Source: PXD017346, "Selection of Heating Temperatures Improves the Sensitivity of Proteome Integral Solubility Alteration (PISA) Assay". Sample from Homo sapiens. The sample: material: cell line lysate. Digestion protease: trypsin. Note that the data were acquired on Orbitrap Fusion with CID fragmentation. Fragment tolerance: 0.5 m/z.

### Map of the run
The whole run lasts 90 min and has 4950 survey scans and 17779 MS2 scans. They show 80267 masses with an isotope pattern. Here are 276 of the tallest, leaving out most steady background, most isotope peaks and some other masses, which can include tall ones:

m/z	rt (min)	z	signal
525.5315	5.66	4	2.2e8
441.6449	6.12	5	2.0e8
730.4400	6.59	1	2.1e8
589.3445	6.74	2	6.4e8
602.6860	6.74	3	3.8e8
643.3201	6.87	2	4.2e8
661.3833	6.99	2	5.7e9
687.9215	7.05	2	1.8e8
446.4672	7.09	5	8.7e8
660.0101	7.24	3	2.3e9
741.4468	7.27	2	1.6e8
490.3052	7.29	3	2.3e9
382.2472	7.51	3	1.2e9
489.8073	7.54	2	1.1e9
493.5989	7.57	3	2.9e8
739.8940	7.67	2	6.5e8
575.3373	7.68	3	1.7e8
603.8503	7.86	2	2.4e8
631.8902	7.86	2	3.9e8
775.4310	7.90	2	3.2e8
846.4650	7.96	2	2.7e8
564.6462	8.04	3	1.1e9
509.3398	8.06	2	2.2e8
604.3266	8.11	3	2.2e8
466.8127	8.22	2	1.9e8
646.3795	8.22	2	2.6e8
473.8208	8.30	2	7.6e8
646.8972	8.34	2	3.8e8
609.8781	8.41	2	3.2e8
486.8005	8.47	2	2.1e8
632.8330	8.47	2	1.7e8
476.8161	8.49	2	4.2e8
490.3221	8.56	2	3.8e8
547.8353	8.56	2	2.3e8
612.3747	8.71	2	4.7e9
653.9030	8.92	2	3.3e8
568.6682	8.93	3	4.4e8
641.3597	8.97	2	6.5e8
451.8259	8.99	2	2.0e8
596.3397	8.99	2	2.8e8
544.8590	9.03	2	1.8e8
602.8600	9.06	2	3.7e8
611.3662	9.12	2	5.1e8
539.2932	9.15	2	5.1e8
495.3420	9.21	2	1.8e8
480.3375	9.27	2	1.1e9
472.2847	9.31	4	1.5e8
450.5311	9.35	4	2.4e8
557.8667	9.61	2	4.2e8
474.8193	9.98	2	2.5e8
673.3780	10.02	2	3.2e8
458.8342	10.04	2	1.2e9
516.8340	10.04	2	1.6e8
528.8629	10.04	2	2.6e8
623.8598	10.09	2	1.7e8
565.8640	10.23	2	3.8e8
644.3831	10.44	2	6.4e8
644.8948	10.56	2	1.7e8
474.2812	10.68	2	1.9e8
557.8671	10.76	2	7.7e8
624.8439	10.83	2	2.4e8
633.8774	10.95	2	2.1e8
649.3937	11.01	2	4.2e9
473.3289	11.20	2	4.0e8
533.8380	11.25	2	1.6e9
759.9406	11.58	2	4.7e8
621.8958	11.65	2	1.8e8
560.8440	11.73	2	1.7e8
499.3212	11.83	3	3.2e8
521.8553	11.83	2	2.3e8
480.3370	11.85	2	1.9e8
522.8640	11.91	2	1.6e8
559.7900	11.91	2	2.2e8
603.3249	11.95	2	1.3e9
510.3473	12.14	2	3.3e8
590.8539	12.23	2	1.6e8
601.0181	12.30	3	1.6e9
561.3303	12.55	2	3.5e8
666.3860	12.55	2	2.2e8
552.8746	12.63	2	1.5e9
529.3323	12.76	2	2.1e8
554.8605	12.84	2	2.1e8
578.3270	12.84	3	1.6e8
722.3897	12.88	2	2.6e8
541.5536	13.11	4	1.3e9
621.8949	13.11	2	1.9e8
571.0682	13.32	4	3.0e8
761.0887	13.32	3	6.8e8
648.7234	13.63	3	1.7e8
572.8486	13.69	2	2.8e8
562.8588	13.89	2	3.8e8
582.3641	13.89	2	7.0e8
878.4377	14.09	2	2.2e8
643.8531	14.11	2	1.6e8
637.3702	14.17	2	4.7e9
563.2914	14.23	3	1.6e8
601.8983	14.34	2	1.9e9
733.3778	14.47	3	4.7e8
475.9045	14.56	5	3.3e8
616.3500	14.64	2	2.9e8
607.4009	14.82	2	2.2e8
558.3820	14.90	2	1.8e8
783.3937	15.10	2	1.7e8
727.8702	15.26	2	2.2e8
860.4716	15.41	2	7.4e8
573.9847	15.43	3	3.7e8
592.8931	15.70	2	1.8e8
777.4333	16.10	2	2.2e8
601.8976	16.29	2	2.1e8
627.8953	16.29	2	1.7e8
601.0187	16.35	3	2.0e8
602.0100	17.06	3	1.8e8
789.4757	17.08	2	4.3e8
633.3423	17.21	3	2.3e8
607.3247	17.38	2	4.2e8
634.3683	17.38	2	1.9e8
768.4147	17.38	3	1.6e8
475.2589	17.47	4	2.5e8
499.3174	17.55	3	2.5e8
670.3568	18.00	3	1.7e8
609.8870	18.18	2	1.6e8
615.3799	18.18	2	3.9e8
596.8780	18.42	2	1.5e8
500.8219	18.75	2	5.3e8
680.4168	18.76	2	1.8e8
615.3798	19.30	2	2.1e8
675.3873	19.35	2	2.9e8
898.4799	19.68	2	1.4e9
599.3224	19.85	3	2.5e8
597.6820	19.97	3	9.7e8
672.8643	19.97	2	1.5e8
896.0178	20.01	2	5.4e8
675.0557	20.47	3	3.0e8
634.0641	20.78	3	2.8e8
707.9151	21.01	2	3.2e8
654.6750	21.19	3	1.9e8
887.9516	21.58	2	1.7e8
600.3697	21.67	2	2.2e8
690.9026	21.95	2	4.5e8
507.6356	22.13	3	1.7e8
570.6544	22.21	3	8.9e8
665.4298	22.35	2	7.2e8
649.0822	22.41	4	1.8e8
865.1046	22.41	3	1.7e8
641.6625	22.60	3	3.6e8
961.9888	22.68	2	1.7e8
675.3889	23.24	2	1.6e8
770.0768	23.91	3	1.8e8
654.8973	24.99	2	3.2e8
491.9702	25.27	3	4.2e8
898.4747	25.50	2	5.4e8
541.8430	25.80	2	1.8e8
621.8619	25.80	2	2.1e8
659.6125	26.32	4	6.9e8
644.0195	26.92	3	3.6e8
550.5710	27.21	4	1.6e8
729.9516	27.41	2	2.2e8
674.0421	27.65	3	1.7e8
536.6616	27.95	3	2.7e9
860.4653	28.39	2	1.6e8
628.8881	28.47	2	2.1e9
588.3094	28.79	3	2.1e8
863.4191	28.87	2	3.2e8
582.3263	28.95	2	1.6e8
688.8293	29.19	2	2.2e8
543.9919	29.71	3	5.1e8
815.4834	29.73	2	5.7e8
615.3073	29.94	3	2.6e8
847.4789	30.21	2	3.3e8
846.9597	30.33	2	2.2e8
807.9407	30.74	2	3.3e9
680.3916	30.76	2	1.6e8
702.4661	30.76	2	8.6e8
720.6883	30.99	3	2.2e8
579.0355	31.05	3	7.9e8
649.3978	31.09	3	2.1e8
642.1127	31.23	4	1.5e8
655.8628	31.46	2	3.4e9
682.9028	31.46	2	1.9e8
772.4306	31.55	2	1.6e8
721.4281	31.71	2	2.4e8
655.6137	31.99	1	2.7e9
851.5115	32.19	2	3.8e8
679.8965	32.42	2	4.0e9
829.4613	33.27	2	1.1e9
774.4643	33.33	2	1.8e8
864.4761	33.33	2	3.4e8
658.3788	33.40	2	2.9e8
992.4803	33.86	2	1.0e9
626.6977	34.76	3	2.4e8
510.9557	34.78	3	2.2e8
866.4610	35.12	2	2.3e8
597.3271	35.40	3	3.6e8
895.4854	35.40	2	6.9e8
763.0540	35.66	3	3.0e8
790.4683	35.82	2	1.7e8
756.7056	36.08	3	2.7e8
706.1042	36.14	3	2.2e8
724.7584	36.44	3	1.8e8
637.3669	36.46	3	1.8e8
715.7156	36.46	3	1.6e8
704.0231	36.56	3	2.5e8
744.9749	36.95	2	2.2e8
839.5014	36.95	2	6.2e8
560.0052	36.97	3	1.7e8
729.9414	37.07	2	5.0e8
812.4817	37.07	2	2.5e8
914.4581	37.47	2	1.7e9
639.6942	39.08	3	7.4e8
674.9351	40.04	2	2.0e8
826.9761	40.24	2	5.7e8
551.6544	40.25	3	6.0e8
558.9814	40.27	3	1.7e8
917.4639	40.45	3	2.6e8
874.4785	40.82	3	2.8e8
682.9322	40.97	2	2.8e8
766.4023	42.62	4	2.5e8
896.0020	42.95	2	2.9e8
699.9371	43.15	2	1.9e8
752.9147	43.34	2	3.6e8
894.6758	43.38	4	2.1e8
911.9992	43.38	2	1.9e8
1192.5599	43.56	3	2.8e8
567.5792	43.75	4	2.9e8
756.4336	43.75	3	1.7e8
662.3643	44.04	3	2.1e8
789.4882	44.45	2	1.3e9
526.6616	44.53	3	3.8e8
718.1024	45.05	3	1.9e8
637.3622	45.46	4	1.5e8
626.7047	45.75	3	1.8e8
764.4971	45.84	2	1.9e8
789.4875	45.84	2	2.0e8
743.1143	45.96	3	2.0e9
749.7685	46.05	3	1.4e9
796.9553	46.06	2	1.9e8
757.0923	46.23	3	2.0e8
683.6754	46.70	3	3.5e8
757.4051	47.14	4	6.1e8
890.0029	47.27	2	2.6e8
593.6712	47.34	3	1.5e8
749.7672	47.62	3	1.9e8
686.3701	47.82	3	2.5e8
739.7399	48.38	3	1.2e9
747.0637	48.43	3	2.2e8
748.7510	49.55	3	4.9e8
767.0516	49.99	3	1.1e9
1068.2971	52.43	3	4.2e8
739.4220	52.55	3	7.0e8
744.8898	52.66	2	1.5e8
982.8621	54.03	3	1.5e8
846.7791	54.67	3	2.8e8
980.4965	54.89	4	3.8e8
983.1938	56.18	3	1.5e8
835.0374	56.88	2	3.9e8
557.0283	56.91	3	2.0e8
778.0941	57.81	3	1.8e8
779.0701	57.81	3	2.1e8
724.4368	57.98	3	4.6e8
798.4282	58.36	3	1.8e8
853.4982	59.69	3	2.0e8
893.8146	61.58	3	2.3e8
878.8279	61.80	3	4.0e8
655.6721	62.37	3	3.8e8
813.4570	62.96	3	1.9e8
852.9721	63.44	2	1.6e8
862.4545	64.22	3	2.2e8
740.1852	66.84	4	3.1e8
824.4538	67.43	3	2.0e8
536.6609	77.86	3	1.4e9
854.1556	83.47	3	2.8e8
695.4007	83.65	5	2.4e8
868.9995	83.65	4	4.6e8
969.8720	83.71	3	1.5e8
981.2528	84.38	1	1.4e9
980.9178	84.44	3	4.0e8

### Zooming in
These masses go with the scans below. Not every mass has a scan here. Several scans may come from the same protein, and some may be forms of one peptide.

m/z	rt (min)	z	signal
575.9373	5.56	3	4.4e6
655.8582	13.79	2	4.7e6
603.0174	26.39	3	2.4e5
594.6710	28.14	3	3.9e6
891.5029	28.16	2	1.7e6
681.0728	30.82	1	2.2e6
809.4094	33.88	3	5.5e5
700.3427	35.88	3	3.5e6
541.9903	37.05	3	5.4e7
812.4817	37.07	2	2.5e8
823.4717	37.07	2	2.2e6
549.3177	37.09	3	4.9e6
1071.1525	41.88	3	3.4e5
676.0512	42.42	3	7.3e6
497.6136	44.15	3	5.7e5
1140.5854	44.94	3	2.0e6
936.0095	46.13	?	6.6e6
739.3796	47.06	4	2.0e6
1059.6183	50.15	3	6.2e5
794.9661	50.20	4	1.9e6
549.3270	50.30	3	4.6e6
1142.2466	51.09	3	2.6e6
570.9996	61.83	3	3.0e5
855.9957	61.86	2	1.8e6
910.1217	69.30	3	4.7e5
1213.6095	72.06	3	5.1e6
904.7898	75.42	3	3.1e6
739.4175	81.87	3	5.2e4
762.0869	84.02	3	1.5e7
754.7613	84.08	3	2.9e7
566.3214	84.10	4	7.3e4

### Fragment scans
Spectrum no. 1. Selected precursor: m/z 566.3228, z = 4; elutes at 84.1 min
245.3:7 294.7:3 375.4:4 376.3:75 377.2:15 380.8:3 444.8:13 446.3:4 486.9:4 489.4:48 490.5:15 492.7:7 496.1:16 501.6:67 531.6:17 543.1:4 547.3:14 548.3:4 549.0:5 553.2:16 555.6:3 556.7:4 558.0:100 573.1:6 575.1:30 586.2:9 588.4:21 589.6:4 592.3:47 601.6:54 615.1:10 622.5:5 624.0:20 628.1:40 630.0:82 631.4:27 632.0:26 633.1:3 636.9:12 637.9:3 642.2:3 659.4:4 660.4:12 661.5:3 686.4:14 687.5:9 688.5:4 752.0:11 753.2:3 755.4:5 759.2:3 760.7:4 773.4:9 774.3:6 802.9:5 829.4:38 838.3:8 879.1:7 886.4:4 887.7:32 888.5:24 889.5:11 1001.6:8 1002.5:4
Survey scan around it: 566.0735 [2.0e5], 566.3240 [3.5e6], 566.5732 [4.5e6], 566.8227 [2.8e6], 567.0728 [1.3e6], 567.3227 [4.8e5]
Match: (+229.16)-DTTPDELLSAVMTAVLK(+229.16) 0.99
Ion assignments:
245.3,y2^2
294.7,y3^2
376.3,y1
377.2,y1 13C
444.8,b6^2
489.4,y2
490.5,y2 13C
496.1,y7^2
531.6,y8^2
547.3,b3
548.3,b3 13C
558.0,b8^2
575.1,y9^2
588.4,y3
601.6,b9^2
628.1,b10-18^2
631.4,y10^2
636.9,b10^2
659.4,y4
686.4,b11^2
752.0,b12^2
759.2,b5
838.3,b14^2
887.7,b15^2
1001.6,b7
1002.5,b7 13C

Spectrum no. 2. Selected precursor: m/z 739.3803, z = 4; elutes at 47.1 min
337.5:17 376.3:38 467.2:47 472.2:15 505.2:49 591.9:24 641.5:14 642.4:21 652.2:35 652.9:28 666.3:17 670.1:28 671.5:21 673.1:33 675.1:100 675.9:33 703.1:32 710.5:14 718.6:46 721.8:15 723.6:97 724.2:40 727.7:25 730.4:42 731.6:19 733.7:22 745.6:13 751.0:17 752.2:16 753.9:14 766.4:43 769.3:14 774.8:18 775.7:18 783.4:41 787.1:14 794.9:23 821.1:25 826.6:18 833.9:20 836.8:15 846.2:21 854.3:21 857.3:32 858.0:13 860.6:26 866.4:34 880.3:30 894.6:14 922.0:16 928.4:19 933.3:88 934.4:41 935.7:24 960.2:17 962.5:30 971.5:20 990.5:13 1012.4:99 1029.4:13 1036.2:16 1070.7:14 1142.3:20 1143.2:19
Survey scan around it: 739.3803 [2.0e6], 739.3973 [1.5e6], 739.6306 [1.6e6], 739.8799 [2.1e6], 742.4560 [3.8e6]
Match: no reliable match

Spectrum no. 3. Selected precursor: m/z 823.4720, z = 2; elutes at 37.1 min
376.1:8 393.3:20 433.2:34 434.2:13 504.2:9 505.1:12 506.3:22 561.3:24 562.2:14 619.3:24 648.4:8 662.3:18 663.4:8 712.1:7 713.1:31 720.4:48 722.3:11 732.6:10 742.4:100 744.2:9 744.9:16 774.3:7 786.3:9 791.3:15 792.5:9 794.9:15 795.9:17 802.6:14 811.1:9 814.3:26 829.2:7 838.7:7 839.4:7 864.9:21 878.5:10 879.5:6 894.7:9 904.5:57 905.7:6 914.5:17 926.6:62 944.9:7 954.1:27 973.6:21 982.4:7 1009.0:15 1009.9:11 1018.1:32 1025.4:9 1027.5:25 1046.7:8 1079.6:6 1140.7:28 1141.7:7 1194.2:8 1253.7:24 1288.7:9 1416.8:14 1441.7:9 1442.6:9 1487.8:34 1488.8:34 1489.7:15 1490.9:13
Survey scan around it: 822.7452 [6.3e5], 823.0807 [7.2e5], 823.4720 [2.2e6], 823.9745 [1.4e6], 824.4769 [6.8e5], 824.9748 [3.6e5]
Match: (+229.16)-YIIIGDMGVGK(+229.16) plus a sodium ion in place of a proton (+21.982 Da), site not determined 0.90
Ion assignments:
376.1,y1
393.3,b1
433.2,y2
434.2,y2 13C
506.3,b2
619.3,b3
720.4,y5
732.6,b4
814.3,parent-18^2
839.4,y6-18
914.5,y7
926.6,b6
1027.5,y8
1140.7,y9
1141.7,y9 13C
1253.7,y10

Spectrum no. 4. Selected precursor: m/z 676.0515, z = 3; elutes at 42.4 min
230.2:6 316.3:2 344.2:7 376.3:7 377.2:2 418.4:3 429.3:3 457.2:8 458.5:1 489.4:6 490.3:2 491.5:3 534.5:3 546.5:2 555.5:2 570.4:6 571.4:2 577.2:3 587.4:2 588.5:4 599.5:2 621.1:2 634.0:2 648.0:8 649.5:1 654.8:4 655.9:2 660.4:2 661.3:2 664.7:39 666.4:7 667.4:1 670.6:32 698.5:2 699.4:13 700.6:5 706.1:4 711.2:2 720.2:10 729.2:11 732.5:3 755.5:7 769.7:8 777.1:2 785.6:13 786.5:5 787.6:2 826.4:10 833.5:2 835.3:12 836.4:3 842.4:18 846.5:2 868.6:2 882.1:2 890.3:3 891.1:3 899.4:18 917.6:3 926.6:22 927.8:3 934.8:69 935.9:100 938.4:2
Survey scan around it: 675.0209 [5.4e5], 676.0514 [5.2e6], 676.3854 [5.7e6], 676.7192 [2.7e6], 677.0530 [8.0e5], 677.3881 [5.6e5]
Match: unknown

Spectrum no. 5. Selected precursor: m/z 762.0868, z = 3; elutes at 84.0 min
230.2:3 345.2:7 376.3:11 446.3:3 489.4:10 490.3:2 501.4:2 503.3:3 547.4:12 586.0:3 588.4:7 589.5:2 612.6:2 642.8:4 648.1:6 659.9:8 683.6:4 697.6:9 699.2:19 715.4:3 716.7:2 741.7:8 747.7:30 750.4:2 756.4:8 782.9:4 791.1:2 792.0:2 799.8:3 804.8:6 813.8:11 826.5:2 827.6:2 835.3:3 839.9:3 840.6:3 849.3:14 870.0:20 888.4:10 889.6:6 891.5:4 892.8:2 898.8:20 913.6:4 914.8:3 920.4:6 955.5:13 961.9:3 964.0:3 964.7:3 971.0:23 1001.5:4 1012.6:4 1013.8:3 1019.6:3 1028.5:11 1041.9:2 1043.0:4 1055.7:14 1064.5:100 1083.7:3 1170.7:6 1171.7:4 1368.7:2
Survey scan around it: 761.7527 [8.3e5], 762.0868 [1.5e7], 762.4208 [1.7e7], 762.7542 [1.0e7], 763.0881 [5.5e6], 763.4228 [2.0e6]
Match: none found

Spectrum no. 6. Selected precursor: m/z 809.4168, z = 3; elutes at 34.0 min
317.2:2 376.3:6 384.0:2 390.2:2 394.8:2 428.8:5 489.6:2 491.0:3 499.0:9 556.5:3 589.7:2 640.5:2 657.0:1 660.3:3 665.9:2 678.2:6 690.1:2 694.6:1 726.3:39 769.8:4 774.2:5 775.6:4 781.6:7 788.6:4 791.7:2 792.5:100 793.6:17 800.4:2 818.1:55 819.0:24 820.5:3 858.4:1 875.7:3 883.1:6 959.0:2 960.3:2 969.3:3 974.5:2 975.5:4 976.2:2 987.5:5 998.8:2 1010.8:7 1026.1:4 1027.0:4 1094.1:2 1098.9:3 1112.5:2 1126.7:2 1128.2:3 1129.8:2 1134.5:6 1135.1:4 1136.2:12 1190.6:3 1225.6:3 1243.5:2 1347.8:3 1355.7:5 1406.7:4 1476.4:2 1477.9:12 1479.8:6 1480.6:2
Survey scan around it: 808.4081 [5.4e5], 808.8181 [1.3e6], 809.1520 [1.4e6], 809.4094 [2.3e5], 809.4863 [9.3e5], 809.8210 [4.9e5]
Match: (+229.16)-NFWDPSPQLDTQQEIK(+229.16) with a sodium ion in place of a proton (+21.982 Da) (unlocalised) 0.90
Ion assignments:
376.3,y1
640.5,y3
660.3,b3-17
726.3,y10^2
792.5,b4
793.6,b4 13C
818.1,y12^2
875.7,y13^2
1026.1,b15^2
1112.5,y7
1225.6,y8

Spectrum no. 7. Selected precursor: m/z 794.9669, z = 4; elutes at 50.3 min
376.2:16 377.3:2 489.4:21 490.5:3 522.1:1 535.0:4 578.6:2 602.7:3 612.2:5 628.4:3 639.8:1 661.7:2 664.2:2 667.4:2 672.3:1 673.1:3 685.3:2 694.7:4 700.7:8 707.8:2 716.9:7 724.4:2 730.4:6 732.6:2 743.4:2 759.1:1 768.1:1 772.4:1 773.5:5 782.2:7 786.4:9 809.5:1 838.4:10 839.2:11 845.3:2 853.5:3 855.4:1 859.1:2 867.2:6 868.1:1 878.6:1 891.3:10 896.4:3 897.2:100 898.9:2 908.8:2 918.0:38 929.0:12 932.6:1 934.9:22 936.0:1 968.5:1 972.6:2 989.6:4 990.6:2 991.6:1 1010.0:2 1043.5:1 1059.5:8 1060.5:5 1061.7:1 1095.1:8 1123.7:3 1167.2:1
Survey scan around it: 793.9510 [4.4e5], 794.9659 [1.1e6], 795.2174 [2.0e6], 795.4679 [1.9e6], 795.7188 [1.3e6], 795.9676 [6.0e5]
Match: (+229.16)-EVANAVVRPLGQVLGTPSVAGSENLLK(+229.16) 0.99
Ion assignments:
376.2,y1
377.3,y1 13C
489.4,y2
490.5,y2 13C
535.0,b8^2
782.2,b13^2
838.4,b14^2
867.2,b15^2
918.0,b16^2
989.6,y7
990.6,y7 13C
1059.5,b19^2

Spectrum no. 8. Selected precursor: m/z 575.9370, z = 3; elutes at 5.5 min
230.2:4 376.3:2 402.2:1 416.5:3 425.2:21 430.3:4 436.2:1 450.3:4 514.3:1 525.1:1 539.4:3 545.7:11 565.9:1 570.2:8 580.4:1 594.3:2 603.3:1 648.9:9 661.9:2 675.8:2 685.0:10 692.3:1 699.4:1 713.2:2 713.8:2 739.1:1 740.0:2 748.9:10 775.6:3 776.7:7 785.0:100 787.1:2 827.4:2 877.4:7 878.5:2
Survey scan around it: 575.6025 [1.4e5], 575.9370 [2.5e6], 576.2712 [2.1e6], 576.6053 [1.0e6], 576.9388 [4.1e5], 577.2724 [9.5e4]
Match: (+229.16)-AEC(+57.02)SAEQC(+57.02)YK(+229.16) and a sodium ion in place of a proton (+21.982 Da), position not fixed by the fragments 0.40; alternatively another sequence or form 0.60
Ion assignments:
376.3,y1
430.3,b2
450.3,b6^2
539.4,y2
570.2,parent-18^3
648.9,y8^2

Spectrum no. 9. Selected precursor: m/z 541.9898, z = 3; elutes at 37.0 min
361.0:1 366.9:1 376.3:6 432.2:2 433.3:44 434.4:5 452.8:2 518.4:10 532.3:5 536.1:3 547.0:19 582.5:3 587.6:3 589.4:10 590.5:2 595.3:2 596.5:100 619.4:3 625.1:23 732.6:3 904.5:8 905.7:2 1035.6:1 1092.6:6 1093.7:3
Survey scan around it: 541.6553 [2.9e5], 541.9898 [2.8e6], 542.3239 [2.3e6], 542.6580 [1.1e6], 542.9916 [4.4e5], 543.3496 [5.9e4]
Relative to scan 3, this peptide measures about 21.98 Da lighter. The peaks in common include scan 3's b3, b4, y1 and y2. Moved by the same mass: that scan's b6 to 904.5.
Match: (+229.16)-YIIIGDMGVGK(+229.16) 0.99
Ion assignments:
376.3,y1
433.3,y2
434.4,y2 13C
452.8,b6^2
518.4,b7^2
532.3,y3
536.1,parent-18^3
547.0,b8^2
587.6,b9-18^2
589.4,y4
590.5,y4 13C
596.5,b9^2
619.4,b3
625.1,b10^2
732.6,b4
904.5,b6
905.7,b6 13C
1035.6,b7
1092.6,b8
1093.7,b8 13C

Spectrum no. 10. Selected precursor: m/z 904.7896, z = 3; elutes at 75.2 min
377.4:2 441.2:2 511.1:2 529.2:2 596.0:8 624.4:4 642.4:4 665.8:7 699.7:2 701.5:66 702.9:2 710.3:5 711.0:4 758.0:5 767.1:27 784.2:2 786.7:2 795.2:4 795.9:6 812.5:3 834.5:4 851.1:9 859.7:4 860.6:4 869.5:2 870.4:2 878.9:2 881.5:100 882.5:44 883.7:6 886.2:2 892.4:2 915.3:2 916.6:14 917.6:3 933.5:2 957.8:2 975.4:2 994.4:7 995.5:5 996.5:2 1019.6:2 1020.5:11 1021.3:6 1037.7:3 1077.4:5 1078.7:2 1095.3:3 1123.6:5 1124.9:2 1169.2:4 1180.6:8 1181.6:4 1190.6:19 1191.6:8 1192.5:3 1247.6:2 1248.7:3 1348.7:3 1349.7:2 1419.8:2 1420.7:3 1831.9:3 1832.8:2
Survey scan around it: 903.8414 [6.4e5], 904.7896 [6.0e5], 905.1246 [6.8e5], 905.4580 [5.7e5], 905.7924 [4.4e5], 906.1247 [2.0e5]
Match: (+229.16)-IEAC(+57.02)MWGIGTAIGELPPYFMAR 0.99
Ion assignments:
441.2,y7^2
596.0,b8^2
701.5,b11-18^2
710.3,b11^2
758.0,b12-18^2
767.1,b12^2
834.5,b5
851.1,b14-18^2
881.5,y7
882.5,y7 13C
916.6,b15^2
994.4,y8
995.5,y8 13C
1020.5,b6
1021.3,b6 13C
1123.6,y9
1180.6,y10
1181.6,y10 13C
1190.6,b8
1191.6,b8 13C
1247.6,b9
1348.7,b10
1349.7,b10 13C
1419.8,b11
1831.9,b15
1832.8,b15 13C

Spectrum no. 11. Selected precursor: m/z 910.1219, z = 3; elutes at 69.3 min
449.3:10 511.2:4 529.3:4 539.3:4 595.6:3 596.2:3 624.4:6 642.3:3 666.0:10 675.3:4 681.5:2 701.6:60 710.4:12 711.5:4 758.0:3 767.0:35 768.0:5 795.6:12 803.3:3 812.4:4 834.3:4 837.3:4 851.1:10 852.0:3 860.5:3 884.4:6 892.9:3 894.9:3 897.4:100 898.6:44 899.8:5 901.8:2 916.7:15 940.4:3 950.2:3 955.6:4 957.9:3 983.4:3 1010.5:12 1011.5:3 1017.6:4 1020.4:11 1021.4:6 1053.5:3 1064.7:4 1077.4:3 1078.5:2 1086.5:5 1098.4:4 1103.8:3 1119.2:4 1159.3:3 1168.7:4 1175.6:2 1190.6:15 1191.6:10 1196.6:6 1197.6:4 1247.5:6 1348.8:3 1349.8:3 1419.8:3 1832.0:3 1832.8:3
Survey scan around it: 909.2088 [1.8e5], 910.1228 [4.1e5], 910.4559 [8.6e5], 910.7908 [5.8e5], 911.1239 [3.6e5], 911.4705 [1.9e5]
Relative to scan 10, this peptide measures about 16.00 Da heavier. Recurring here: scan 10's b8, b9, b10, b11, b11^2, b12^2, b15 and b15^2. Moved by the same mass, divided by the ion's charge: scan 10's y7 to 897.4, y7^2 to 449.3, y8 to 1010.5, y10 to 1196.6.
Match: (+229.16)-IEAC(+57.02)MWGIGTAIGELPPYFM(+15.99)AR 0.90
Ion assignments:
449.3,y7^2
666.0,b10-18^2
701.6,b11-18^2
710.4,b11^2
758.0,b12-18^2
767.0,b12^2
795.6,b13^2
851.1,b14-18^2
897.4,y7
898.6,y7 13C
916.7,b15^2
1010.5,y8
1011.5,y8 13C
1020.4,b6
1021.4,b6 13C
1077.4,b7
1078.5,b7 13C
1168.7,b19^2
1190.6,b8
1191.6,b8 13C
1196.6,y10
1197.6,y10 13C
1247.5,b9
1348.8,b10
1349.8,b10 13C
1419.8,b11
1832.0,b15
1832.8,b15 13C

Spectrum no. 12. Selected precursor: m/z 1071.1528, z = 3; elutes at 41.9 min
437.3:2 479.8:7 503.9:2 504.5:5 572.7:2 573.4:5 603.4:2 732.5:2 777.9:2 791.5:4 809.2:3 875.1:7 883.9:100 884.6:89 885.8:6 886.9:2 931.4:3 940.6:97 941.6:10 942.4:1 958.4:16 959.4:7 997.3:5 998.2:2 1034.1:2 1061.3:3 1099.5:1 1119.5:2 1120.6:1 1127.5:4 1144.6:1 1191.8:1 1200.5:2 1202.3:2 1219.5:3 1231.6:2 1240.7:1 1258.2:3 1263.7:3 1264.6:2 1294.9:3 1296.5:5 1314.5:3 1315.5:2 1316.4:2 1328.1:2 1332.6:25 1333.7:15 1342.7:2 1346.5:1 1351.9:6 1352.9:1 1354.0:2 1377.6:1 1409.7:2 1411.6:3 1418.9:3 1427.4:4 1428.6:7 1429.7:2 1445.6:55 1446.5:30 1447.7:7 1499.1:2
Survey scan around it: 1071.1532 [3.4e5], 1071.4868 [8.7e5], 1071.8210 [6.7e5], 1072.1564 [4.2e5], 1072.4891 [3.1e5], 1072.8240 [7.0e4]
Match: SQMYSTDYDQILPDC(+57.02)YSWPEEVQK(+229.16) 0.99
Ion assignments:
504.5,y2
603.4,y3
777.9,y10^2
883.9,y12^2
940.6,y13^2
958.4,y6 or b8-18
997.3,y14^2
1061.3,y15^2
1219.5,b10
1314.5,b11-18
1332.6,b11
1333.7,b11 13C
1351.9,y20^2
1409.7,b23-18^2
1428.6,b12-17
1429.7,b12-17 13C
1445.6,b12
1446.5,b12 13C

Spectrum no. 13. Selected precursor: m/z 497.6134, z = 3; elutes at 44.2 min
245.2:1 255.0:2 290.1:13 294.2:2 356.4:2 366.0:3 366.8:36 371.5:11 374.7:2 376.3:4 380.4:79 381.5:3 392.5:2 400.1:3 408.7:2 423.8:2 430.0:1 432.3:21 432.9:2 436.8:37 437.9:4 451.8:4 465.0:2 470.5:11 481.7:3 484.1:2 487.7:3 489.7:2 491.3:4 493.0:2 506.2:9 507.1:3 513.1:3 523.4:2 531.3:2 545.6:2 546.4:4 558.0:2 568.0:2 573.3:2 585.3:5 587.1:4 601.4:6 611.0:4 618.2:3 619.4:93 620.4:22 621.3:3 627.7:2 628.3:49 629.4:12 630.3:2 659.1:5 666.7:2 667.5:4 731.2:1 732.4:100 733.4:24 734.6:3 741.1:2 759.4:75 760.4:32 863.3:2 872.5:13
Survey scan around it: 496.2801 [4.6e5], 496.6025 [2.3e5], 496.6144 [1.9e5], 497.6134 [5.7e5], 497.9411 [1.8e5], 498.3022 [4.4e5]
Match: none found

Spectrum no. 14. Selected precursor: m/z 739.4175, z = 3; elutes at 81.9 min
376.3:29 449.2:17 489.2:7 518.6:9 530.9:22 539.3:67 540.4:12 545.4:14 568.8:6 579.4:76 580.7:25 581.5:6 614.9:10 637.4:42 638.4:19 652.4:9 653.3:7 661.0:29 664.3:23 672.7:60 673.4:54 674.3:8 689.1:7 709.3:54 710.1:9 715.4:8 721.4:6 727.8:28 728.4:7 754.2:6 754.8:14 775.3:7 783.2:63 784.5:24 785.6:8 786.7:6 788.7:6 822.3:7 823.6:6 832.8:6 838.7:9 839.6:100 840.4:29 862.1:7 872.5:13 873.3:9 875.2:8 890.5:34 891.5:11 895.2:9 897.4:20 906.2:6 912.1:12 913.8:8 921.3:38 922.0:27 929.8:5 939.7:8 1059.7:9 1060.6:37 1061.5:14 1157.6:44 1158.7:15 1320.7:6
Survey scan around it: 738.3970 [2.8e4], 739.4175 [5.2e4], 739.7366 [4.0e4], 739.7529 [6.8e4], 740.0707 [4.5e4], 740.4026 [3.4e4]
Match: unknown

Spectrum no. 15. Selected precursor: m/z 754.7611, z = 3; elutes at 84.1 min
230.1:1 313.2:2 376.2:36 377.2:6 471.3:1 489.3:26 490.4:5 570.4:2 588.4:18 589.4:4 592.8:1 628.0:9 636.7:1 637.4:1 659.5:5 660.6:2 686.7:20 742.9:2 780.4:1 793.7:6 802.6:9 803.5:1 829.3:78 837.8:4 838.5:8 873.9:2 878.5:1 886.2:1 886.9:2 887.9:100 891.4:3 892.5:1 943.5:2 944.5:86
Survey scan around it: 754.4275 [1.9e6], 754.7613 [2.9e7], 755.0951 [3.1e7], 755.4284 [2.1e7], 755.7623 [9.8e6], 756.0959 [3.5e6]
The same neutral mass as scan 1, at another charge and at about the same time. The peaks in common include scan 1's b11^2, b15^2, y1, y2, y3 and y4.
Match: (+229.16)-DTTPDELLSAVMTAVLK(+229.16) 0.90
Ion assignments:
376.2,y1
377.2,y1 13C
489.3,y2
490.4,y2 13C
588.4,y3
589.4,y3 13C
628.0,b10-18^2
659.5,y4
660.6,y4 13C
686.7,b11^2
793.7,b13-18^2
802.6,b13^2
837.8,b14^2
887.9,b15^2
891.4,y6
892.5,y6 13C
944.5,b16^2

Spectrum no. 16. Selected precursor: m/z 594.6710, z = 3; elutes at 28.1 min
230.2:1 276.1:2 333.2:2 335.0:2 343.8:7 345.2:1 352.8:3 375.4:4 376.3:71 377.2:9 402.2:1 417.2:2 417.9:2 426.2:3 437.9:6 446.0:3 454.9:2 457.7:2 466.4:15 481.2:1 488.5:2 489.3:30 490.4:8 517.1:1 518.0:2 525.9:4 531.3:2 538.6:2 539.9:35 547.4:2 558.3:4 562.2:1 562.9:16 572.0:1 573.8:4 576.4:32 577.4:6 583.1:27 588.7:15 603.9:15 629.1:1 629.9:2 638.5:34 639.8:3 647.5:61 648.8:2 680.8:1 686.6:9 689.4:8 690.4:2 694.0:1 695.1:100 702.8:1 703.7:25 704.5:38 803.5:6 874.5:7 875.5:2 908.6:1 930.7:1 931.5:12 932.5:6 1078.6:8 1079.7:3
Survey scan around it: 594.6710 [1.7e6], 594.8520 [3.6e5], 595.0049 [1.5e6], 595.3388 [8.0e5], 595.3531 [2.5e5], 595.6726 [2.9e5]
Match: (+229.16)-MQSINAGFQSLK(+229.16) 0.99
Ion assignments:
352.8,y4^2
376.3,y1
377.2,y1 13C
437.9,b6^2
466.4,b7^2
489.3,y2
539.9,b8^2
547.4,y8^2
558.3,b3-18
576.4,y3
577.4,y3 13C
588.7,parent-18^3
603.9,b9^2 or y9^2
638.5,b10-18^2 or y10-18^2
647.5,b10^2 or y10^2
689.4,b4
690.4,b4 13C
695.1,b11-18^2
703.7,b11^2
704.5,y4
803.5,b5
874.5,b6
875.5,b6 13C
908.6,y6
931.5,b7
932.5,b7 13C
1078.6,b8
1079.7,b8 13C

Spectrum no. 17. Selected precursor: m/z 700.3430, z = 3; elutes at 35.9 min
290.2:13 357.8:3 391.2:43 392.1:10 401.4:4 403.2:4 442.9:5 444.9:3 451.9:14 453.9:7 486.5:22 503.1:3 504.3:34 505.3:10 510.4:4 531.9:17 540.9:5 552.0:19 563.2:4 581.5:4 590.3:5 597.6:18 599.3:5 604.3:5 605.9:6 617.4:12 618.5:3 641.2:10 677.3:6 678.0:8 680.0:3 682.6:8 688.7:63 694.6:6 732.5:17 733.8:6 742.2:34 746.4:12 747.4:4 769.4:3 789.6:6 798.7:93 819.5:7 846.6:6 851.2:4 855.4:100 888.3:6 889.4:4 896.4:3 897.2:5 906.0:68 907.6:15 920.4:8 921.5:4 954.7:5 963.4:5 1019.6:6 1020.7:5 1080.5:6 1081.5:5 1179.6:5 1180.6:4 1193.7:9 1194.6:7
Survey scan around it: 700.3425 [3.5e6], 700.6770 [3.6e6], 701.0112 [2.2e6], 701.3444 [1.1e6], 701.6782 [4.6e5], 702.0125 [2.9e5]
Match: (+229.16)-C(+57.02)LTQSTC(+57.02)LC(+57.02)ELLTDR 0.99
Ion assignments:
290.2,y2
391.2,y3
392.1,y3 13C
453.9,y7^2
504.3,y4
505.3,y4 13C
510.4,y8^2
531.9,b7-18^2
540.9,b7^2
590.3,y9^2
597.6,b8^2
599.3,y5-18
604.3,b3
617.4,y5
618.5,y5 13C
641.2,y10^2
677.3,b9^2
732.5,b4
742.2,b10^2
746.4,y6
747.4,y6 13C
798.7,y13^2 or b11^2
819.5,b5
855.4,y14^2 or b12^2
896.4,b13-18^2
920.4,b6
921.5,b6 13C
1019.6,y8
1020.7,y8 13C
1080.5,b7
1081.5,b7 13C
1179.6,y9
1180.6,y9 13C
1193.7,b8
1194.6,b8 13C

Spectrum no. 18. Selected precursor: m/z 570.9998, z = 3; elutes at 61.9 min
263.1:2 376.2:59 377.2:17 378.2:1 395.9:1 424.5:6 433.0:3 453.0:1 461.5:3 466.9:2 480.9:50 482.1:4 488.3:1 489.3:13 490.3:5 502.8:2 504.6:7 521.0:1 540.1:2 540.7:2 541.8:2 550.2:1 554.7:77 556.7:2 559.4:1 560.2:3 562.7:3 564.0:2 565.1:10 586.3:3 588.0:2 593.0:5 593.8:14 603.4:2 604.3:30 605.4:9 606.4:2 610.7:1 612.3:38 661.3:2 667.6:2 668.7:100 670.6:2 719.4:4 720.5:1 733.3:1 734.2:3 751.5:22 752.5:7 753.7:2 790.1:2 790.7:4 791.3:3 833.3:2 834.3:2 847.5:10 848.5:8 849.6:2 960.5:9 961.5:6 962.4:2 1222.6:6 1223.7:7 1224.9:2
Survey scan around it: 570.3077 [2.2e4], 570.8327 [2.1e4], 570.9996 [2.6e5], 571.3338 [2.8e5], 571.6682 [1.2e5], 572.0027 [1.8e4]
Match: (+229.16)-DLGGFAGLFDLK(+229.16) 0.99
Ion assignments:
376.2,y1
377.2,y1 13C
424.5,b7^2
433.0,y5^2
461.5,y6^2
480.9,b8^2
489.3,y2
490.3,y2 13C
554.7,b9^2
565.1,parent-18^3
586.3,y3-18
604.3,y3
605.4,y3 13C
612.3,b10^2
668.7,b11^2
719.4,b5
720.5,b5 13C
751.5,y4
752.5,y4 13C
790.7,b6
847.5,b7 or y5-17
960.5,b8
961.5,b8 13C
1222.6,b10

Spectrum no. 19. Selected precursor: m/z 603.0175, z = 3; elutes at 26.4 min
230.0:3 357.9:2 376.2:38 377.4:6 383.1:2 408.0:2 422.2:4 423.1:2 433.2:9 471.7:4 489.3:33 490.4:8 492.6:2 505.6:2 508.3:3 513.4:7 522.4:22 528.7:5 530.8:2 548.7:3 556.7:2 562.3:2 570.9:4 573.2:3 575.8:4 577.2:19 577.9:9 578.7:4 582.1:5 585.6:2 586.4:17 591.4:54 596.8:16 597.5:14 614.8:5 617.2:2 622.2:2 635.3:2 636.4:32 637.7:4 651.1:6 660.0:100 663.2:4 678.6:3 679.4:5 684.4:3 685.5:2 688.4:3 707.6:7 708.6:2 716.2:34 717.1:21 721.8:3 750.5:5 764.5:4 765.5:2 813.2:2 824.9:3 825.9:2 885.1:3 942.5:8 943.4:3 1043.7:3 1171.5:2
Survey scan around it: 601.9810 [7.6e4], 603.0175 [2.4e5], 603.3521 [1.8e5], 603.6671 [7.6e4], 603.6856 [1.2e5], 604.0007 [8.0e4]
Match: (+229.16)-VLNEEQTQFLK(+229.16) 0.99
Ion assignments:
376.2,y1
377.4,y1 13C
433.2,y5^2
489.3,y2
490.4,y2 13C
522.4,b7^2
577.2,b8-18^2
586.4,b8^2
636.4,y3
660.0,b9^2
716.2,b10^2
764.5,y4
765.5,y4 13C
942.5,b6
943.4,b6 13C
1043.7,b7
1171.5,b8

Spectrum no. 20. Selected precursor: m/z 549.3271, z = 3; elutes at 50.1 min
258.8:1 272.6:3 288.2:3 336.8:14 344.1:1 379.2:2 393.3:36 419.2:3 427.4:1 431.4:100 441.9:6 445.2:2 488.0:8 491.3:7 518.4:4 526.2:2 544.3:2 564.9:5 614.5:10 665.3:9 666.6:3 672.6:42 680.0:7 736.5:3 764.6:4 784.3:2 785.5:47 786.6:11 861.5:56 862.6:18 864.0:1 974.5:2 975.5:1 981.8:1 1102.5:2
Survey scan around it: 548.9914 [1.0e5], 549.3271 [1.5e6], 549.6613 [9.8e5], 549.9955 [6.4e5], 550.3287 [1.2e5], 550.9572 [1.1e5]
Match: (+229.16)-QSVQIPVFVMIR 0.99
Ion assignments:
288.2,y2
336.8,b4^2
393.3,b5^2
419.2,y3
431.4,y7^2
441.9,b6^2
488.0,y8^2
491.3,b7^2
518.4,y4
544.3,b3
564.9,b8^2
614.5,b9^2
665.3,y5
672.6,b4
680.0,b10^2
736.5,b11^2
764.6,y6
785.5,b5
786.6,b5 13C
861.5,y7
862.6,y7 13C
974.5,y8
975.5,y8 13C

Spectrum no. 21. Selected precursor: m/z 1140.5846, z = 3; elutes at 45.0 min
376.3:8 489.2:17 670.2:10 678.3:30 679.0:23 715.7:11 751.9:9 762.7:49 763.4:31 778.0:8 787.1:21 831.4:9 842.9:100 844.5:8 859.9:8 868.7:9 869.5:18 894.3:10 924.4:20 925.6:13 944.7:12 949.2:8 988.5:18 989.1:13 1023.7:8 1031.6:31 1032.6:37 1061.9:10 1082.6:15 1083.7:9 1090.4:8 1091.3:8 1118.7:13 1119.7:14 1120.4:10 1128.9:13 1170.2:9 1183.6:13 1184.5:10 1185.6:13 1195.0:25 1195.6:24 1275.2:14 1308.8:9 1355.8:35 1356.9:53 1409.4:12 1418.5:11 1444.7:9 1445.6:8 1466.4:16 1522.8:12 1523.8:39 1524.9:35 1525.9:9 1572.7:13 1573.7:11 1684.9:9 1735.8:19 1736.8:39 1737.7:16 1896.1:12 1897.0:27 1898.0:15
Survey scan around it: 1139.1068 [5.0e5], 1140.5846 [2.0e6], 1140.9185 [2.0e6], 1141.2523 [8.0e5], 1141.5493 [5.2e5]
Match: (+229.16)-LLEGDGGPN(+0.98)TGGM(+15.99)GAYC(+57.02)PAPQVSNDLLLK(+229.16) 0.45; alternatively (+229.16)-LLEGDGGPNTGGM(+15.99)GAYC(+57.02)PAPQ(+0.98)VSNDLLLK(+229.16) 0.25; alternatively another sequence or form 0.30
Too few site-determining ions to place the modification firmly.
Ion assignments under the best match:
376.3,y1
489.2,y2
678.3,y10^2
715.7,y4
751.9,b14^2
762.7,y12^2
842.9,y13^2
859.9,b16-18^2
868.7,b16^2
924.4,y14^2
944.7,y6
949.2,b17^2
988.5,y16^2 or b18-18^2
1031.6,y7
1032.6,b19^2
1061.9,y17^2
1090.4,y18^2
1118.7,y19^2
1195.0,b22^2
1275.2,y22^2
1355.8,y10
1409.4,y26-18^2 or b26^2
1418.5,y26^2
1466.4,b27^2
1522.8,b28^2
1523.8,y12
1524.9,y12 13C
1736.8,b16
1737.7,b16 13C
1897.0,b17
1898.0,b17 13C

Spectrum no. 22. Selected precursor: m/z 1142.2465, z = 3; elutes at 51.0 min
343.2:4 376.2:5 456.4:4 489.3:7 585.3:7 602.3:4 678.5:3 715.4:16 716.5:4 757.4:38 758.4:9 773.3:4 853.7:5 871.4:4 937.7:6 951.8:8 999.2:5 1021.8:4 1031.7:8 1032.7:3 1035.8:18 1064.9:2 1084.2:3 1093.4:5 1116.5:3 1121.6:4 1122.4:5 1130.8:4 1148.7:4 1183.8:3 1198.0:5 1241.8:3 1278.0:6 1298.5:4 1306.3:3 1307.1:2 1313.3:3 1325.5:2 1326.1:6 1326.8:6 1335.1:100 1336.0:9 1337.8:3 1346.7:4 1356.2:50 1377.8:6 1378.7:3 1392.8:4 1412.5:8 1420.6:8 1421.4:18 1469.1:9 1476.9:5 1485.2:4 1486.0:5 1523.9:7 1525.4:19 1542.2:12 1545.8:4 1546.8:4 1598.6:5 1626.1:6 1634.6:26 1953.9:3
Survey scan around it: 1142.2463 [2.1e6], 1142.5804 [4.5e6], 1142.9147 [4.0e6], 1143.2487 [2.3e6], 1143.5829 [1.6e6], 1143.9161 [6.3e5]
Match: unassigned

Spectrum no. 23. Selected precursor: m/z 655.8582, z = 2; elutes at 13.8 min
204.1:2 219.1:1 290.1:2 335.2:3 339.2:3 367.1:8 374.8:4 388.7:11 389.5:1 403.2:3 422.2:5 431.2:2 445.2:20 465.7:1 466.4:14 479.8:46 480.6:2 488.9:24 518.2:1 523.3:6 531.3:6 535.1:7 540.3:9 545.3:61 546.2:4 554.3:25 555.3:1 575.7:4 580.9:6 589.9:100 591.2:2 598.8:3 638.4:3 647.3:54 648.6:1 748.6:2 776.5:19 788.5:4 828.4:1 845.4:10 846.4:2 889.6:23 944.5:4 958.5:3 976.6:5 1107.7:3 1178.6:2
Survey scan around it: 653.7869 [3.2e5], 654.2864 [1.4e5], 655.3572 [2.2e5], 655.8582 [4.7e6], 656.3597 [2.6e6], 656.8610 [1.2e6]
Match: (+229.16)-HVGPGVLSMAN 0.99
Ion assignments:
204.1,y2
335.2,y3
367.1,b1
388.7,b6^2
422.2,y4
445.2,b7^2
466.4,b2
488.9,b8^2
523.3,b3
535.1,y5
545.3,b9-18^2
554.3,b9^2
589.9,b10^2
647.3,parent-18^2
776.5,b6
788.5,y8
845.4,y9
846.4,y9 13C
889.6,b7
944.5,y10
958.5,b8-18
976.6,b8
1107.7,b9

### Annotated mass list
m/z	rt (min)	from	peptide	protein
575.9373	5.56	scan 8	(+229.16)-AEC(+57.02)SAEQC(+57.02)YK(+229.16), carrying a sodium ion in place of a proton (+21.982 Da) at an undetermined site (only a guess)	ME1, if the peptide is right
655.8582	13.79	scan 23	(+229.16)-HVGPGVLSMAN	PPIF
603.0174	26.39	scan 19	(+229.16)-VLNEEQTQFLK(+229.16)	ACADVL
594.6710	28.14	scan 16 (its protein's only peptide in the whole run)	(+229.16)-MQSINAGFQSLK(+229.16)	TFAP4 (rests on one peptide)
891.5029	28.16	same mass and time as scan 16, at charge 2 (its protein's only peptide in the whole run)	(+229.16)-MQSINAGFQSLK(+229.16)	TFAP4 (rests on one peptide)
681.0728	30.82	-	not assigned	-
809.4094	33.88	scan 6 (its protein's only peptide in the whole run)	(+229.16)-NFWDPSPQLDTQQEIK(+229.16) and a sodium ion in place of a proton (+21.982 Da), position not fixed by the fragments	WDR41 (rests on one peptide)
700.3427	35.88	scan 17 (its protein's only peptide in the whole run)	(+229.16)-C(+57.02)LTQSTC(+57.02)LC(+57.02)ELLTDR	FHIP2A (rests on one peptide)
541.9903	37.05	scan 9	(+229.16)-YIIIGDMGVGK(+229.16)	RAB14
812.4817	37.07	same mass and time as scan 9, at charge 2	(+229.16)-YIIIGDMGVGK(+229.16)	RAB14
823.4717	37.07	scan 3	(+229.16)-YIIIGDMGVGK(+229.16) + a sodium ion in place of a proton (+21.982 Da) (site open)	RAB14
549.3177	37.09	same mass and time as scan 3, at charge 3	(+229.16)-YIIIGDMGVGK(+229.16) + a sodium ion in place of a proton (+21.982 Da) (site open)	RAB14
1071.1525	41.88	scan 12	SQMYSTDYDQILPDC(+57.02)YSWPEEVQK(+229.16)	ME1
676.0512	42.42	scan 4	not assigned	-
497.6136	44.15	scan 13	not assigned	-
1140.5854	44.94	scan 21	(+229.16)-LLEGDGGPN(+0.98)TGGM(+15.99)GAYC(+57.02)PAPQVSNDLLLK(+229.16) (only a guess)	GART, if the peptide is right
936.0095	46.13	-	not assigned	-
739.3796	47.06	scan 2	not assigned	-
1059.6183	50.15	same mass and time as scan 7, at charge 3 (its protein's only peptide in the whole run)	(+229.16)-EVANAVVRPLGQVLGTPSVAGSENLLK(+229.16)	RALGAPB (rests on one peptide)
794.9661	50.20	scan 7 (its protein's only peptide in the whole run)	(+229.16)-EVANAVVRPLGQVLGTPSVAGSENLLK(+229.16)	RALGAPB (rests on one peptide)
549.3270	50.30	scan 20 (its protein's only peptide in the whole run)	(+229.16)-QSVQIPVFVMIR	CUTC (rests on one peptide)
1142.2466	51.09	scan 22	not assigned	-
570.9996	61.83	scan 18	(+229.16)-DLGGFAGLFDLK(+229.16)	GART
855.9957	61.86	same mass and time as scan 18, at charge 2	(+229.16)-DLGGFAGLFDLK(+229.16)	GART
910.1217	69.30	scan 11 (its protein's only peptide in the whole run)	(+229.16)-IEAC(+57.02)MWGIGTAIGELPPYFM(+15.99)AR	VMP1 (rests on one peptide)
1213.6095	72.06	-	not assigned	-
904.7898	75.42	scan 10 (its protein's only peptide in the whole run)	(+229.16)-IEAC(+57.02)MWGIGTAIGELPPYFMAR	VMP1 (rests on one peptide)
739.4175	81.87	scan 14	not assigned	-
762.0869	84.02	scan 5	not assigned	-
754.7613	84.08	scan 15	(+229.16)-DTTPDELLSAVMTAVLK(+229.16)	ACAA1
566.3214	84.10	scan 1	(+229.16)-DTTPDELLSAVMTAVLK(+229.16)	ACAA1